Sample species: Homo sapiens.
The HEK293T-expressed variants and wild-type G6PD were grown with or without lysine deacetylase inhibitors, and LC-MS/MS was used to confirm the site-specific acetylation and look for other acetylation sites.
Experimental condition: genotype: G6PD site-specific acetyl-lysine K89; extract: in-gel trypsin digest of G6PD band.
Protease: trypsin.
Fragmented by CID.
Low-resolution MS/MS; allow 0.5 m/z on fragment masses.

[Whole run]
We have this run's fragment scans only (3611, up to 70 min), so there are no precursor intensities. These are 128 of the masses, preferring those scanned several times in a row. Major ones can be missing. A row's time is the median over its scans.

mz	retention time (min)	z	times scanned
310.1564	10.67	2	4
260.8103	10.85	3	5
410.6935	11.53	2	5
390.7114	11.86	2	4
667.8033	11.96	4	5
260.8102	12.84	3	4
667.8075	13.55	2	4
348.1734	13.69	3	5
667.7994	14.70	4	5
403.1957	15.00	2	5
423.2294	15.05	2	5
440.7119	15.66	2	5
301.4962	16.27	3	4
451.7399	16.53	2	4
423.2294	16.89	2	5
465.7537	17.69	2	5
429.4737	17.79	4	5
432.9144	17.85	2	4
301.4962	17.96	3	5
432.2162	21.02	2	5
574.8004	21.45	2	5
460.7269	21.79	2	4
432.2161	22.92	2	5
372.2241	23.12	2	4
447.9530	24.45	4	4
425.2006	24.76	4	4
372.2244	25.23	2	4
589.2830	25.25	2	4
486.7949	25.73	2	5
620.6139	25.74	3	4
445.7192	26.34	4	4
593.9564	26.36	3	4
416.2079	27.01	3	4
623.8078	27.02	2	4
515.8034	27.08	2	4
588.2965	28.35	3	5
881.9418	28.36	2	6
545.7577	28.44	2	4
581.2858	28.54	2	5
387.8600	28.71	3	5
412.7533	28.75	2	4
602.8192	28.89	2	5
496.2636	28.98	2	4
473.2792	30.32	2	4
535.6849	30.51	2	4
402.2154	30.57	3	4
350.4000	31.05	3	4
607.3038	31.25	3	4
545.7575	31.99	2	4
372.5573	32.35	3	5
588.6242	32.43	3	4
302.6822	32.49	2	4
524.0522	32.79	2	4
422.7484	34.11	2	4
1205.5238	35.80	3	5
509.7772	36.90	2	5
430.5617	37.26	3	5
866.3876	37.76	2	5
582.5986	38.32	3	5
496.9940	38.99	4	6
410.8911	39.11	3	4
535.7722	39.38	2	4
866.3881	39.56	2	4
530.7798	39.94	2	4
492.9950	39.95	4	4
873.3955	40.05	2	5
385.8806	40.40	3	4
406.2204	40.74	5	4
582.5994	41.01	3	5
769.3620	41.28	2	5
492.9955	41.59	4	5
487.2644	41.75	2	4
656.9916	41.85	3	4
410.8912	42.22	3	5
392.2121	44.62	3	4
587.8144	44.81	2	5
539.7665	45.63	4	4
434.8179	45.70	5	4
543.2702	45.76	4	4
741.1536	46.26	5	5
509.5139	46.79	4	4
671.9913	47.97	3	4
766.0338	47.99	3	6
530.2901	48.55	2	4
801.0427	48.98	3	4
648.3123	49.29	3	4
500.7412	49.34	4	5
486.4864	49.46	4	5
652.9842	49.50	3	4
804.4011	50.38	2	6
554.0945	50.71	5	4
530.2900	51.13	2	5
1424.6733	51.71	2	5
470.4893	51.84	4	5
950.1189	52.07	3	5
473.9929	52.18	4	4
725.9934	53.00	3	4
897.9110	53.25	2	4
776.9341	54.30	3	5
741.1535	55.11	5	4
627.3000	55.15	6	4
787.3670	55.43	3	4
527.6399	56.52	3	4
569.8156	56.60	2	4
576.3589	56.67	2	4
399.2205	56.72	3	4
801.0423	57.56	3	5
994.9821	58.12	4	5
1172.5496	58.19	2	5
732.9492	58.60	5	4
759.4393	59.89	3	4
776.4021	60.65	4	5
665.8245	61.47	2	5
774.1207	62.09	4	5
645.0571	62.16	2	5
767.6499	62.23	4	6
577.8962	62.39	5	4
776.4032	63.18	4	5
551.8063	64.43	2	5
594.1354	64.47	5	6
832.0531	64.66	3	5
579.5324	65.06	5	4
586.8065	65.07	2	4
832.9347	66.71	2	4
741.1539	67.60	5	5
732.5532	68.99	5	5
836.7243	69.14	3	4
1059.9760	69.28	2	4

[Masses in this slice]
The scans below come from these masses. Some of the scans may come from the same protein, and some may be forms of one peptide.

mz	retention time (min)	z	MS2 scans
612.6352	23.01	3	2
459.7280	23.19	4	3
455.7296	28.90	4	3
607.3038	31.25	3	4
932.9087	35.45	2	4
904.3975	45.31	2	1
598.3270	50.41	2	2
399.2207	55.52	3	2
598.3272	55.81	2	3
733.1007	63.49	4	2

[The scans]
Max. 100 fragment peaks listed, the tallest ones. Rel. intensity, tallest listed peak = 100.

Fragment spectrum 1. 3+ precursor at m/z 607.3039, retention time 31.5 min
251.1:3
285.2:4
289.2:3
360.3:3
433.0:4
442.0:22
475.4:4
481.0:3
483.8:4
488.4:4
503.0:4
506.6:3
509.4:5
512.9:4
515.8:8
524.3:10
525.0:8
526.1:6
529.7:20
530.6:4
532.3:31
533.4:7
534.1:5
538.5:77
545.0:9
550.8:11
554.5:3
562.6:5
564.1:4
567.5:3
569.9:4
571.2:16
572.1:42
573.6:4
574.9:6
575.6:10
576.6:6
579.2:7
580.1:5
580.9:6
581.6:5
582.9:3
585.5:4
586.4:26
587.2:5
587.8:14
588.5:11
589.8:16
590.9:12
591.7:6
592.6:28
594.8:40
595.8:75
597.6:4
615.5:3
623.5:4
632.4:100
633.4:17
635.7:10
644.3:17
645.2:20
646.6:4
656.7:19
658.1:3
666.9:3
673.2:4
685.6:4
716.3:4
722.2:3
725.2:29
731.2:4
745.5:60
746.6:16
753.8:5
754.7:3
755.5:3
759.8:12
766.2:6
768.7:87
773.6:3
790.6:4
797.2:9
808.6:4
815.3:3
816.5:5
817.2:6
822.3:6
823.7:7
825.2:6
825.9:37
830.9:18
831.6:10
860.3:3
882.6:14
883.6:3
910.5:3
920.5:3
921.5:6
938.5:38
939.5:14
Assignments: y3 +ANR = 360.3; y4 +Q = 488.4; y5 +S = 575.6; y6 +G = 632.4; y7 +L = 745.5; y8 +H = 882.6; y8++ = 442.0; y12++ = 656.7; y13++ +H = 725.2; y14++ +S = 768.7; y15++ +N = 825.9; y15+++ = 550.8; b2 +[Carbamidomethyl]-LN = 285.2; b4 +SH = 509.4; b8 = 938.5; b9++ +H = 538.5; b10++ +L = 594.8; y6 iso1 = 633.4; y7 iso1 = 746.6; y8 iso1 = 883.6; b8 iso1 = 939.5
Proposed peptide: [Carbamidomethyl]-LNSHMNALHLGSQANR (55%); LNSH[Carbamidomethyl]MNALHLGSQANR (10%); other (35%)
The doubt is over which residue is modified.

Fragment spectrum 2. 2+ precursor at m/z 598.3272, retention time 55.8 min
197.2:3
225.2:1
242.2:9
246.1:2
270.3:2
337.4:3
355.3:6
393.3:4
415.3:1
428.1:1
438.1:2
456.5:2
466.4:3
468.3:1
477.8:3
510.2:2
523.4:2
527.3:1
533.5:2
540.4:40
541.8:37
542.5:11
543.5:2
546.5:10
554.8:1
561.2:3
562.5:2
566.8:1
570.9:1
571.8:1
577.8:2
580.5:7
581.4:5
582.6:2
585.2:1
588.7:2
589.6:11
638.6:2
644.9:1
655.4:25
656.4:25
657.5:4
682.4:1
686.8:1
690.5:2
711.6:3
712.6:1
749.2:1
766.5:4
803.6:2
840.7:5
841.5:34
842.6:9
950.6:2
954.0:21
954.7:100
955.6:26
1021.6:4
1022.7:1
Assignments: y2 +AR = 246.1; y3 +F = 393.3; y4 +F = 540.4; y6 +ED[Carbamidomethyl] = 841.5; y7 +L = 954.7; y7++ = 477.8; y8++ +K = 541.8; b2 +LK = 242.2; b3 +L = 355.3; b5 +ED[Carbamidomethyl] = 656.4; b6 +F = 803.6; b7 +F = 950.6; b8 +A = 1021.6; b3-H2O = 337.4; b4-H2O = 466.4; b5-H2O = 638.6; p-H2O++ = 589.6; b5 iso1 = 657.5; y6 iso1 = 842.6; y7 iso1 = 955.6; b8 iso1 = 1022.7
Proposed peptide: LKLED[Carbamidomethyl]FFAR (65%); LKLE[Carbamidomethyl]DFFAR (10%); other (25%)
The doubt is over which residue is modified.

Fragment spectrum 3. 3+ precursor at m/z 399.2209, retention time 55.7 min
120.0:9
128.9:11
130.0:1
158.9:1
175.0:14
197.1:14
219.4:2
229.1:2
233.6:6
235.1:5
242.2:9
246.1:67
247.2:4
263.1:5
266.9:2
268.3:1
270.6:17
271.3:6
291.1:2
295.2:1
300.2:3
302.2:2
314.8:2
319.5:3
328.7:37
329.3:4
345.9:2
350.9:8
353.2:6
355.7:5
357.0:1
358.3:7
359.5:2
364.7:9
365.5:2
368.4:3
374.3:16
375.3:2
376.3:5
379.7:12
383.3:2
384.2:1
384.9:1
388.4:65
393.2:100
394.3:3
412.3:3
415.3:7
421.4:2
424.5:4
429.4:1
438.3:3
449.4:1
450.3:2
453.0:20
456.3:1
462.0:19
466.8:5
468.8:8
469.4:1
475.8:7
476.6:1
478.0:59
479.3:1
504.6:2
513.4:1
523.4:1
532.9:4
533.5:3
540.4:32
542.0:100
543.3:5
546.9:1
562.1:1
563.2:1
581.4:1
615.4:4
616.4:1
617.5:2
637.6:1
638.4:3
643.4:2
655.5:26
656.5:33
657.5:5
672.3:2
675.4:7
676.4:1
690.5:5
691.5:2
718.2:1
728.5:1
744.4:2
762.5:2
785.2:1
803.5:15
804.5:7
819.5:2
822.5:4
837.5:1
Assignments: y1 +R = 175.0; y2 +A = 246.1; y3 +F = 393.2; y3++ = 197.1; y4 +F = 540.4; y4++ = 270.6; y5 +D = 655.5; y7++ +LE[Carbamidomethyl] = 478.0; y8++ +K = 542.0; b2 +LK = 242.2; b5 +LE[Carbamidomethyl]D = 656.5; b6 +F = 803.5; b7++ +F = 475.8; b5++ or y5++ = 328.7; imm F = 120.0; y3 iso1 = 394.3; b5 iso1 = 657.5; b6 iso1 = 804.5
Proposed peptide: LKLE[Carbamidomethyl]DFFAR (40%); [Carbamidomethyl]-LKLEDFFAR (20%); LK[Carbamidomethyl]LEDFFAR (15%); LKLED[Carbamidomethyl]FFAR (5%); other (20%)
The doubt is over which residue is modified.

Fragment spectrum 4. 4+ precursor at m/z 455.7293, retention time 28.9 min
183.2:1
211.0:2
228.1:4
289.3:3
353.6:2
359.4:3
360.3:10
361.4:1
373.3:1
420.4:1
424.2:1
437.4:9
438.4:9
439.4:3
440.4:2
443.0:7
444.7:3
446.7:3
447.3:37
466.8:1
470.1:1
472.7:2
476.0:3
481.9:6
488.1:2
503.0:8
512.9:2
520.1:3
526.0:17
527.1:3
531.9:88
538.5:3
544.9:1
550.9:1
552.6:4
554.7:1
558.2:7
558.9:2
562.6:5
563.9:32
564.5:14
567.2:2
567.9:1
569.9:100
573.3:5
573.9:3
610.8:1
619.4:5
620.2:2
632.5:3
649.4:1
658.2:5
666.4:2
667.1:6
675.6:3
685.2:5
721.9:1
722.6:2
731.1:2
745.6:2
Assignments: y2 +NR = 289.3; y3 +A = 360.3; y4 +Q = 488.1; y11++ = 619.4; y14+++ +SHM = 531.9; y15+++ +N = 569.9; b2 +LN = 228.1; b9++ = 538.5; b13++ = 731.1; y14-H2O+++ or y14-NH3+++ = 526.0; y3 iso1 = 361.4
Proposed peptide: LNSHMNALH[Carbamidomethyl]LGSQANR (70%); other (30%)

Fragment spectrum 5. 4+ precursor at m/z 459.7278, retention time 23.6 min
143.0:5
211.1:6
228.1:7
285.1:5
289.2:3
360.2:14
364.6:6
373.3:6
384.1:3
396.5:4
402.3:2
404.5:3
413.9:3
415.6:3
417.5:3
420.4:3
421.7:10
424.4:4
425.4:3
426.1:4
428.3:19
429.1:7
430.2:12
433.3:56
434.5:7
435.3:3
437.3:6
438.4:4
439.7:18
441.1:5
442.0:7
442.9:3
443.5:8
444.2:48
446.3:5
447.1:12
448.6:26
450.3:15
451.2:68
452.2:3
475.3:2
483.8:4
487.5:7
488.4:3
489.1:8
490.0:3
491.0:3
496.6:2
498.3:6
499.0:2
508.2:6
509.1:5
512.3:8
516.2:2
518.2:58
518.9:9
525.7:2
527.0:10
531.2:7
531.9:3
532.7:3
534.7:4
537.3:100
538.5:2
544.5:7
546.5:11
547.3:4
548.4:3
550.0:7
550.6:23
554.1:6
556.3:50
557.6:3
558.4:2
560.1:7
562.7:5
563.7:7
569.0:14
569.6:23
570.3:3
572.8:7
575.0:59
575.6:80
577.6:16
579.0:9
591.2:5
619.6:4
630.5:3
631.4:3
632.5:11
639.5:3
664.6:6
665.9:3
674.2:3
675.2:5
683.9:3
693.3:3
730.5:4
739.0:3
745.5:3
Assignments: y2 +NR = 289.2; y3 +A = 360.2; y5 +SQ = 575.6; y6 +G = 632.5; y7 +L = 745.5; b9++ = 546.5; b12+++ +LGS = 450.3; b11+++ or b7++ = 421.7; y14+++ or b9-H2O++ = 537.3
Proposed peptide: LNSH[Carbamidomethyl]M[Oxidation]NALHLGSQANR (45%); LNSHM[Oxidation]NALH[Carbamidomethyl]LGSQANR (10%); [Carbamidomethyl]-LNSHM[Oxidation]NALHLGSQANR (10%); other (35%)
The doubt is over which residue is modified.

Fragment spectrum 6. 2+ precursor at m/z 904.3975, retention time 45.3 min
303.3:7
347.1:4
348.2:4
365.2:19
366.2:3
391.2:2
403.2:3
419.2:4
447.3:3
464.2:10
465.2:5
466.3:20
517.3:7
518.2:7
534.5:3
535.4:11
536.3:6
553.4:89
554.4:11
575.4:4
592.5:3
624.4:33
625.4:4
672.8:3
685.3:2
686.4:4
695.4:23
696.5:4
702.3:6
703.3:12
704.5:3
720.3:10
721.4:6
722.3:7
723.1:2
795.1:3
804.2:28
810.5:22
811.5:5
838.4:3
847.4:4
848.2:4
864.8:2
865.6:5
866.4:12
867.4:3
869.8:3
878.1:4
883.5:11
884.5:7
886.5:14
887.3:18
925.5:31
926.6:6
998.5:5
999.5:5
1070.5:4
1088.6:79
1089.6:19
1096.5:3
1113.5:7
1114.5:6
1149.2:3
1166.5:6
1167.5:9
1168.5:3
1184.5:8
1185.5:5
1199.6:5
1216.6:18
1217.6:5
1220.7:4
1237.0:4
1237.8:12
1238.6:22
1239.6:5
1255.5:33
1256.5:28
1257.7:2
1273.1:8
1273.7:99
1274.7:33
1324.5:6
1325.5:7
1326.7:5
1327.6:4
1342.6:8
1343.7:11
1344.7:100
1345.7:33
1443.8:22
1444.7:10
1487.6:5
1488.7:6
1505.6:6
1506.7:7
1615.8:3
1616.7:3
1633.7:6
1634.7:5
Assignments: y2 +QR = 303.3; y3 +Y = 466.3; y4 +S = 553.4; y5 +A = 624.4; y6 +A = 695.4; y7 +D = 810.5; y8 +D = 925.5; y9 +Y = 1088.6; y10 +Q = 1216.6; y11 +G = 1273.7; y12 +A = 1344.7; y13 +V = 1443.8; y14++ +Y = 804.2; b3 +NSY = 365.2; b4 +V = 464.2; b6 +AG = 592.5; b7 +Q = 720.3; b8 +Y = 883.5; b9 +D = 998.5; b10 +D = 1113.5; b12 +AA = 1255.5; b13 +S = 1342.6; b15 +YQ = 1633.7; y9-H2O = 1070.5; y10-NH3 = 1199.6; b3-NH3 = 348.2; b4-NH3 = 447.3; b5-H2O = 517.3; b5-NH3 = 518.2; b6-NH3 = 575.4; b7-H2O = 702.3; b7-NH3 = 703.3; b8-NH3 = 866.4; b10-NH3 = 1096.5; b11-H2O = 1166.5; b11-NH3 = 1167.5; b12-H2O = 1237.8; b12-NH3 = 1238.6; b14-NH3 = 1488.7; b15-H2O = 1615.8; b15-NH3 = 1616.7; b5 or y4-H2O = 535.4; b3 iso1 = 366.2; y4 iso1 = 554.4; y5 iso1 = 625.4; y6 iso1 = 696.5; b7-NH3 iso1 = 704.5; b7 iso1 = 721.4; y7 iso1 = 811.5; b8-NH3 iso1 = 867.4; b8 iso1 = 884.5; y8 iso1 = 926.6; y9 iso1 = 1089.6; b10 iso1 = 1114.5; b11-NH3 iso1 = 1168.5; y10 iso1 = 1217.6; b12-NH3 iso1 = 1239.6; b12 iso1 = 1256.5; y11 iso1 = 1274.7; y12 iso1 = 1345.7; y13 iso1 = 1444.7; b15 iso1 = 1634.7
Proposed peptide: NSYVAGQYDDAASYQR (99%)

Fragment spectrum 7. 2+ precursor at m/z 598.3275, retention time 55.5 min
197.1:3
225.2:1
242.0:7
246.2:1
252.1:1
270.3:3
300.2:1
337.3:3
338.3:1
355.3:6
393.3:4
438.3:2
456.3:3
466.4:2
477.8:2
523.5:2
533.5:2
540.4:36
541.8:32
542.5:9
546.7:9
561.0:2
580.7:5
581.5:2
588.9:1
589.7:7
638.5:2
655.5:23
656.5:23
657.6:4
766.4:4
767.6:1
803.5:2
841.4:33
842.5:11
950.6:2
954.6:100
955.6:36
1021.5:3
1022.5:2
Assignments: y2 +AR = 246.2; y3 +F = 393.3; y4 +F = 540.4; y5 +D = 655.5; y6 +E[Carbamidomethyl] = 841.4; y7 +L = 954.6; y8++ +K = 541.8; b3 +LKL = 355.3; b6 +E[Carbamidomethyl]DF = 803.5; b7 +F = 950.6; b8 +A = 1021.5; b2-NH3 = 225.2; b3-H2O = 337.3; b5-H2O = 638.5; y6 iso1 = 842.5; y7 iso1 = 955.6; b8 iso1 = 1022.5
Proposed peptide: LKLE[Carbamidomethyl]DFFAR (45%); LKLED[Carbamidomethyl]FFAR (40%)
The doubt is over which residue is modified.

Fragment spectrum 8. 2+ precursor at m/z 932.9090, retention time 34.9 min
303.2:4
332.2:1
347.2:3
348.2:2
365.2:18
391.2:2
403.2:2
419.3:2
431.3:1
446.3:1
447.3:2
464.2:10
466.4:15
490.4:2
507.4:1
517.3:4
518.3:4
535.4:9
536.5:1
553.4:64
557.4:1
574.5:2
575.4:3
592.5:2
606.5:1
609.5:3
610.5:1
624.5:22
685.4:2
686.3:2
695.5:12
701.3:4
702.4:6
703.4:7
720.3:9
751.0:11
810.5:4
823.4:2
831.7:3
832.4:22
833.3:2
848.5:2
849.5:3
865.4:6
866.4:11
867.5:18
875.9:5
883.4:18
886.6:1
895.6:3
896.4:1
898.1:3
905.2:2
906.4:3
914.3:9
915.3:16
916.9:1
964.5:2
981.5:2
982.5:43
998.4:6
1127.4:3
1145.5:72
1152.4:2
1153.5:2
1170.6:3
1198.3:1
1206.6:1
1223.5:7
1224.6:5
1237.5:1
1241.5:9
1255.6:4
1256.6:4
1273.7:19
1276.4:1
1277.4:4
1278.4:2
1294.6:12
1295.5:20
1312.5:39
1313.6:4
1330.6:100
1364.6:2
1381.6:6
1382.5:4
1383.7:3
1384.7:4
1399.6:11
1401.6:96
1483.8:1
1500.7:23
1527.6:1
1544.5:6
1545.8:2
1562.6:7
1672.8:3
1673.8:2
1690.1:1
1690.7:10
Relative to scan 6, this peptide measures about 57.02 Da heavier. Shared peaks include that scan's b7, b8, b9, y2, y3, y4, y5 and y6. Shifted by that mass: scan 6's b10 to 1170.6, b12 to 1312.5, b13 to 1399.6, b15 to 1690.7, y7 to 867.5.
Assignments: y2 +QR = 303.2; y3 +Y = 466.4; y4 +S = 553.4; y5 +A = 624.5; y6 +A = 695.5; y7 +D[Carbamidomethyl] = 867.5; y8 +D = 982.5; y9 +Y = 1145.5; y10 +Q = 1273.7; y11 +G = 1330.6; y12 +A = 1401.6; y12++ = 701.3; y13 +V = 1500.7; y13++ = 751.0; y14++ +Y = 832.4; y15++ +S = 875.9; b3 +NSY = 365.2; b4 +V = 464.2; b5 +A = 535.4; b6 +G = 592.5; b7 +Q = 720.3; b8 +Y = 883.4; b9 +D = 998.4; b10 +D[Carbamidomethyl] = 1170.6; b11 +A = 1241.5; b12 +A = 1312.5; b13 +S = 1399.6; b14 +Y = 1562.6; b15 +Q = 1690.7; y7-H2O = 849.5; y9-H2O = 1127.4; y10-H2O = 1255.6; y10-NH3 = 1256.6; y12-NH3 = 1384.7; b3-H2O = 347.2; b5-H2O = 517.3; b5-NH3 = 518.3; b6-NH3 = 575.4; b7-H2O = 702.4; b7-NH3 = 703.4; b8-H2O = 865.4; b8-NH3 = 866.4; b11-H2O = 1223.5; b12-H2O = 1294.6; b12-NH3 = 1295.5; b13-H2O = 1381.6; b14-H2O = 1544.5; b15-H2O = 1672.8; b5 iso1 = 536.5
Proposed peptide: NSYVAGQYDD[Carbamidomethyl]AASYQR (75%); other (25%)

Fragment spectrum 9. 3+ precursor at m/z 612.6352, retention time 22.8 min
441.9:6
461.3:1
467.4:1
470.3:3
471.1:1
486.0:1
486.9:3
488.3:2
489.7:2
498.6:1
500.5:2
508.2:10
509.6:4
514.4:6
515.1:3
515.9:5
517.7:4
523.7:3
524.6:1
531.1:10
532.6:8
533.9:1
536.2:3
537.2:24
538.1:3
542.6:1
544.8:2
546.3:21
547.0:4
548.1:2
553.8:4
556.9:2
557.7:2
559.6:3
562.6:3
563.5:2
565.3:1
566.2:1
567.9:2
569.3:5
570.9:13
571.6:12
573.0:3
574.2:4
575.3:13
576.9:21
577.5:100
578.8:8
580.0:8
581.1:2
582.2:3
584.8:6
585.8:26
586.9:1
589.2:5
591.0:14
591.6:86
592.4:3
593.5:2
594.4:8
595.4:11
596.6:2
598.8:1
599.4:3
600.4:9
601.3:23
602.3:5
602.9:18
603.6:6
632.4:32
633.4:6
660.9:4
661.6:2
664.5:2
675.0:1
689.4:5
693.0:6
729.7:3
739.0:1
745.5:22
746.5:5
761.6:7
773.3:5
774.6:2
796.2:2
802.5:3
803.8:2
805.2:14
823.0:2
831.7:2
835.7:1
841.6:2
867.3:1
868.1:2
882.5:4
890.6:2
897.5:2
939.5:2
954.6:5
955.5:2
Assignments: none made
Proposed peptide: no peptide assigned

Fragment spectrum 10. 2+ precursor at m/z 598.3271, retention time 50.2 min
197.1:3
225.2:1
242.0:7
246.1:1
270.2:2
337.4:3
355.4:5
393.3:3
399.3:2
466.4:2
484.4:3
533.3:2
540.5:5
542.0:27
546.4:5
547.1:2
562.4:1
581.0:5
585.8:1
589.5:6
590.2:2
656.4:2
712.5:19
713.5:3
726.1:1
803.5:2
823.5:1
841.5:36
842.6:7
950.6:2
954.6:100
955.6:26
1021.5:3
Assignments: y3 +FAR = 393.3; y5 +D[Carbamidomethyl]F = 712.5; y6 +E = 841.5; y7 +L = 954.6; y8++ +K = 542.0; b3 +LKL = 355.4; b4 +E = 484.4; b5 +D[Carbamidomethyl] = 656.4; b7 +FF = 950.6; b8 +A = 1021.5; b2-NH3 = 225.2; b3-H2O = 337.4; b4-H2O = 466.4; p-H2O++ = 589.5; y5 iso1 = 713.5; y6 iso1 = 842.6; y7 iso1 = 955.6
Proposed peptide: LKLED[Carbamidomethyl]FFAR (90%)

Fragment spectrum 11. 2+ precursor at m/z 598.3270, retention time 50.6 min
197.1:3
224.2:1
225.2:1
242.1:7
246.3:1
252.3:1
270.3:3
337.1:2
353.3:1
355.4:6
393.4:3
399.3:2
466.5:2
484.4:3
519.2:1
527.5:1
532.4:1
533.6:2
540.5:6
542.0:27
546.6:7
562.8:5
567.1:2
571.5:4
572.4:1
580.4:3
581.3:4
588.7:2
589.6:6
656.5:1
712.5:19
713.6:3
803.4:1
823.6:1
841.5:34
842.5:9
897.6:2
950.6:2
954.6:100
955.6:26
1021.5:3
Same precursor as scan 10 and at about the same time. Shared peaks include that scan's b5, b7, b8, y3, y5, y6, y7 and y8++.
Assignments: y2 +AR = 246.3; y3 +F = 393.4; y4 +F = 540.5; y5 +D[Carbamidomethyl] = 712.5; y6 +E = 841.5; y7 +L = 954.6; y8++ +K = 542.0; b3 +LKL = 355.4; b4 +E = 484.4; b5 +D[Carbamidomethyl] = 656.5; b7 +FF = 950.6; b8 +A = 1021.5; b4-H2O = 466.5; p-H2O++ = 589.6; y5 iso1 = 713.6; y6 iso1 = 842.5; y7 iso1 = 955.6
Proposed peptide: LKLED[Carbamidomethyl]FFAR (75%); other (25%)

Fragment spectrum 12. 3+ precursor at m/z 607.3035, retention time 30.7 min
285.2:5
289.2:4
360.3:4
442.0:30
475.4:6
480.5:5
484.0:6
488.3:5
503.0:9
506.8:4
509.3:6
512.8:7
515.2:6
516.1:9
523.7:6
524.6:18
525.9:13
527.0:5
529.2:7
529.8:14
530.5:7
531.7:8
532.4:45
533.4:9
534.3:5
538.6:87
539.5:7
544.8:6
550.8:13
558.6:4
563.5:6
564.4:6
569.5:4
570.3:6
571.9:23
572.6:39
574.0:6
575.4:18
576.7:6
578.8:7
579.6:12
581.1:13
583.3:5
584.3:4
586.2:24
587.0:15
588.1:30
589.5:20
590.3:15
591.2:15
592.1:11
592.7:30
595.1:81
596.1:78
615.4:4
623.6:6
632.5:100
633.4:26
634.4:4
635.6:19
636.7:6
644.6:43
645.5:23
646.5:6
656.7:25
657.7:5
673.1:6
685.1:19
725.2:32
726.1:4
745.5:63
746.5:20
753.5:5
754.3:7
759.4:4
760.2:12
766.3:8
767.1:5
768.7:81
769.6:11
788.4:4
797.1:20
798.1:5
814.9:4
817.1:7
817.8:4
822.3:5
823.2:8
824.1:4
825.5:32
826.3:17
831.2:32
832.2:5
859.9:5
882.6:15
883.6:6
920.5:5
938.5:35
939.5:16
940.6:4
Assignments: y2 +NR = 289.2; y3 +A = 360.3; y4 +Q = 488.3; y5 +S = 575.4; y6 +G = 632.5; y7 +L = 745.5; y8 +H = 882.6; y8++ = 442.0; y12++ = 656.7; y13++ +H = 725.2; y14++ +S = 768.7; y15+++ +N = 550.8; b2 +[Carbamidomethyl]-LN = 285.2; b4 +SH = 509.3; b8 = 938.5; b9++ +H = 538.6; b10++ +L = 595.1; b7 or y15++ = 825.5; y6 iso1 = 633.4; y7 iso1 = 746.5; y8 iso1 = 883.6; b8 iso1 = 939.5
Proposed peptide: [Carbamidomethyl]-LNSHMNALHLGSQANR (35%); LNSH[Carbamidomethyl]MNALHLGSQANR (30%); LNSHM[Carbamidomethyl]NALHLGSQANR (5%); other (30%)
The doubt is over which residue is modified.

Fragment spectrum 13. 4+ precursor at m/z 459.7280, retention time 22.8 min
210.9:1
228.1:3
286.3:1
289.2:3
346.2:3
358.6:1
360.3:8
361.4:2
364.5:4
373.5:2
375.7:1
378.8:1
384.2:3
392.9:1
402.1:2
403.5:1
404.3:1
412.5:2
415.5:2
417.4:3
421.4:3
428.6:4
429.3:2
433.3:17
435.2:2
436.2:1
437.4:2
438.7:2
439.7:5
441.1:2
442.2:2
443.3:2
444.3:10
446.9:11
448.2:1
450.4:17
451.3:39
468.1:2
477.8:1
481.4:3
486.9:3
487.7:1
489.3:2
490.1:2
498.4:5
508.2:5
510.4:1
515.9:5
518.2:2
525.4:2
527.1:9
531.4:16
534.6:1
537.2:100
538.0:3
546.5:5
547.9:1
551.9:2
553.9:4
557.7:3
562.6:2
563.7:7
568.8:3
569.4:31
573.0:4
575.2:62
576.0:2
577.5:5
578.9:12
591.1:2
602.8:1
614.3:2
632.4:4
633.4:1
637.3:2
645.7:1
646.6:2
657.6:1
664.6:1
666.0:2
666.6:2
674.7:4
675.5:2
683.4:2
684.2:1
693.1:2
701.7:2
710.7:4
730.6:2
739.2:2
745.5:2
Assignments: none made
Proposed peptide: none found

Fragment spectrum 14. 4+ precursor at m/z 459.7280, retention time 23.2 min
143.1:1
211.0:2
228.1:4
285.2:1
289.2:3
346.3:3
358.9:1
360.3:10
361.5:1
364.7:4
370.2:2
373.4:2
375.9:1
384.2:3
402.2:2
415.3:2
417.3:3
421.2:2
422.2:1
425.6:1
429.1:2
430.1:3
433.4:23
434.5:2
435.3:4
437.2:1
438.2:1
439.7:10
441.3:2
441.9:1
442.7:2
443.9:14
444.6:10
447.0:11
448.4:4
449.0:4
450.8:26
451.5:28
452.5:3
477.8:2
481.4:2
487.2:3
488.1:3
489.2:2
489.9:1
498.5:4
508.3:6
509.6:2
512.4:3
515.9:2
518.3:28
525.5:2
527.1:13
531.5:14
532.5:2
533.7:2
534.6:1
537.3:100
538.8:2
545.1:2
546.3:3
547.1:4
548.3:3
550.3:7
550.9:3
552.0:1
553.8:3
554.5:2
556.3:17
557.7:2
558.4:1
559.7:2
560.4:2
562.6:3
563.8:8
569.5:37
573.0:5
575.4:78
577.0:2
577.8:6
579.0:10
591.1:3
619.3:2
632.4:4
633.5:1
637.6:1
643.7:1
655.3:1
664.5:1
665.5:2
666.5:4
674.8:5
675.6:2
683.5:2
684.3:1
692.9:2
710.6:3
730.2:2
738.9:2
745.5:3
Assignments: y2 +NR = 289.2; y3 +A = 360.3; y5 +SQ = 575.4; y6 +G = 632.4; y7 +L = 745.5; y9++ +LH = 498.5; b2 +LN = 228.1; y14+++ or b9-H2O++ = 537.3; y3 iso1 = 361.5; y6 iso1 = 633.5
Proposed peptide: LNSH[Carbamidomethyl]M[Oxidation]NALHLGSQANR (45%); [Carbamidomethyl]-LNSHM[Oxidation]NALHLGSQANR (10%); LNSHM[Oxidation]NALH[Carbamidomethyl]LGSQANR (10%); other (35%)
The doubt is over which residue is modified.

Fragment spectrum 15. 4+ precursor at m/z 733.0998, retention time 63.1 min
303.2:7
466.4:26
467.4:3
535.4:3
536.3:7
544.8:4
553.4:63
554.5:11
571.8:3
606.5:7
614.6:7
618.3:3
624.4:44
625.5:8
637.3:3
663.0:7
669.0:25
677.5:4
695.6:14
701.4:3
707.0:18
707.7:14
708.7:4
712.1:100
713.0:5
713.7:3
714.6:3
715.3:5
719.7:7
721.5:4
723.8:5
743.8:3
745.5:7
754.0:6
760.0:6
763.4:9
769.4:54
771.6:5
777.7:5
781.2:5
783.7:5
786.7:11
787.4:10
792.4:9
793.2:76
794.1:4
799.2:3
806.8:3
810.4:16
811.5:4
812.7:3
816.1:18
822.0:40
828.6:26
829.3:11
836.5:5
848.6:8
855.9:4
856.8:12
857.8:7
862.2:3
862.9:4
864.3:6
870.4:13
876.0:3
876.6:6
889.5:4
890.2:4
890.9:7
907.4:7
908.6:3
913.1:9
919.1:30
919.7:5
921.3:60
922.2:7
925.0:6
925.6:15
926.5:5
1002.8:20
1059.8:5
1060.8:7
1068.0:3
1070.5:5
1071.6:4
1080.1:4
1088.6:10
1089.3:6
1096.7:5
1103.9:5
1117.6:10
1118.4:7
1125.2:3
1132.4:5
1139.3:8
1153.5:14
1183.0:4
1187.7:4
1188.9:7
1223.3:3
Assignments: y2 +QR = 303.2; y3 +Y = 466.4; y4 +S = 553.4; y5 +A = 624.4; y6 +A = 695.6; y7 +D = 810.4; y8 +D = 925.6; y9 +Y = 1088.6; b13++ = 793.2; b14++ +A = 828.6; b15++ +G = 856.8; b16++ +Q = 921.3; b17++ +Y = 1002.8; b17+++ = 669.0; b19++ +DD = 1117.6; b20++ +A = 1153.5; b20+++ = 769.4; b22+++ +AS = 822.0; b24+++ +YQ = 919.1; y4-H2O = 535.4; y6-H2O = 677.5; y7-H2O = 792.4; y21+++ or b22-H2O+++ = 816.1; y4 iso1 = 554.5; y5 iso1 = 625.5; y7 iso1 = 811.5; y8 iso1 = 926.5
Proposed peptide: LKLEDFFARN[Deamidated]SYVAGQYDDAASYQR picked at isotope +1 (90%)

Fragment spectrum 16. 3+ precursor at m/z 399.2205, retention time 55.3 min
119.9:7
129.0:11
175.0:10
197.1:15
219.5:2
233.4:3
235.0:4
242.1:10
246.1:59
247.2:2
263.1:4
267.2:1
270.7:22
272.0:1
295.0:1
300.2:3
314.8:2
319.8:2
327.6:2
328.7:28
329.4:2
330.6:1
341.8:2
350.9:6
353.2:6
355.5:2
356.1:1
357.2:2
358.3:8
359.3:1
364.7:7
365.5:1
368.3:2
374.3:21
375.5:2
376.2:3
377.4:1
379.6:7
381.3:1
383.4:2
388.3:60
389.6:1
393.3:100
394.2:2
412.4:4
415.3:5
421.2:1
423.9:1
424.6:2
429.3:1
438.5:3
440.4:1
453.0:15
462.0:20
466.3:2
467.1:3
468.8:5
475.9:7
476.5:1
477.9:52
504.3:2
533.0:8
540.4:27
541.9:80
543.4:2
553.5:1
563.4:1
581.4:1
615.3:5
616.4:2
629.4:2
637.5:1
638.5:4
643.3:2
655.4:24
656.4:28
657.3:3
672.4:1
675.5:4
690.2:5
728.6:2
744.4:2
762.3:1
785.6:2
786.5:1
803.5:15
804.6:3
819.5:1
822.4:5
Assignments: y1 +R = 175.0; y2 +A = 246.1; y3 +F = 393.3; y3++ = 197.1; y4 +F = 540.4; y4++ = 270.7; y5 +D = 655.4; y7++ +LE[Carbamidomethyl] = 477.9; y8++ +K = 541.9; b2 +LK = 242.1; b3 +L = 355.5; b5 +E[Carbamidomethyl]D = 656.4; b6 +F = 803.5; b7++ +F = 475.9; y3-NH3 = 376.2; y8-H2O++ = 533.0; b5++ or y5++ = 328.7; y3 iso1 = 394.2; b5 iso1 = 657.3; b6 iso1 = 804.6
Proposed peptide: LKLE[Carbamidomethyl]DFFAR (50%); LKLED[Carbamidomethyl]FFAR (35%); other (15%)
The doubt is over which residue is modified.

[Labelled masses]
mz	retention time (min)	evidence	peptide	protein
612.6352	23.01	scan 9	unknown	-
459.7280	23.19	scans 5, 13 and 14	LNSH[Carbamidomethyl]M[Oxidation]NALHLGSQANR (only a guess)	G6PD, if the peptide is right
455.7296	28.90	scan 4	LNSHMNALH[Carbamidomethyl]LGSQANR (uncertain)	G6PD, if the peptide is right
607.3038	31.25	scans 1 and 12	[Carbamidomethyl]-LNSHMNALHLGSQANR (uncertain)	G6PD, if the peptide is right
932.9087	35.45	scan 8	NSYVAGQYDD[Carbamidomethyl]AASYQR (uncertain)	G6PD, if the peptide is right
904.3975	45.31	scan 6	NSYVAGQYDDAASYQR	G6PD
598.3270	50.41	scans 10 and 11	LKLED[Carbamidomethyl]FFAR	G6PD
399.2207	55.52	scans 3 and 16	LKLE[Carbamidomethyl]DFFAR (site uncertain)	G6PD
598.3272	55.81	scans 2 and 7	LKLED[Carbamidomethyl]FFAR (uncertain)	G6PD, if the peptide is right
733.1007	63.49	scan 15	LKLEDFFARN[Deamidated]SYVAGQYDDAASYQR picked at isotope +1	G6PD

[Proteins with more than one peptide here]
- Scans 3, 6, 7, 10, 15 and 16: 3 peptides of Glucose-6-phosphate 1-dehydrogenase (G6PD, P11413). These scans cover residues 96-120 of its 515 residues. Scans 1, 2, 4, 5, 8, 11, 12 and 14 may belong here too.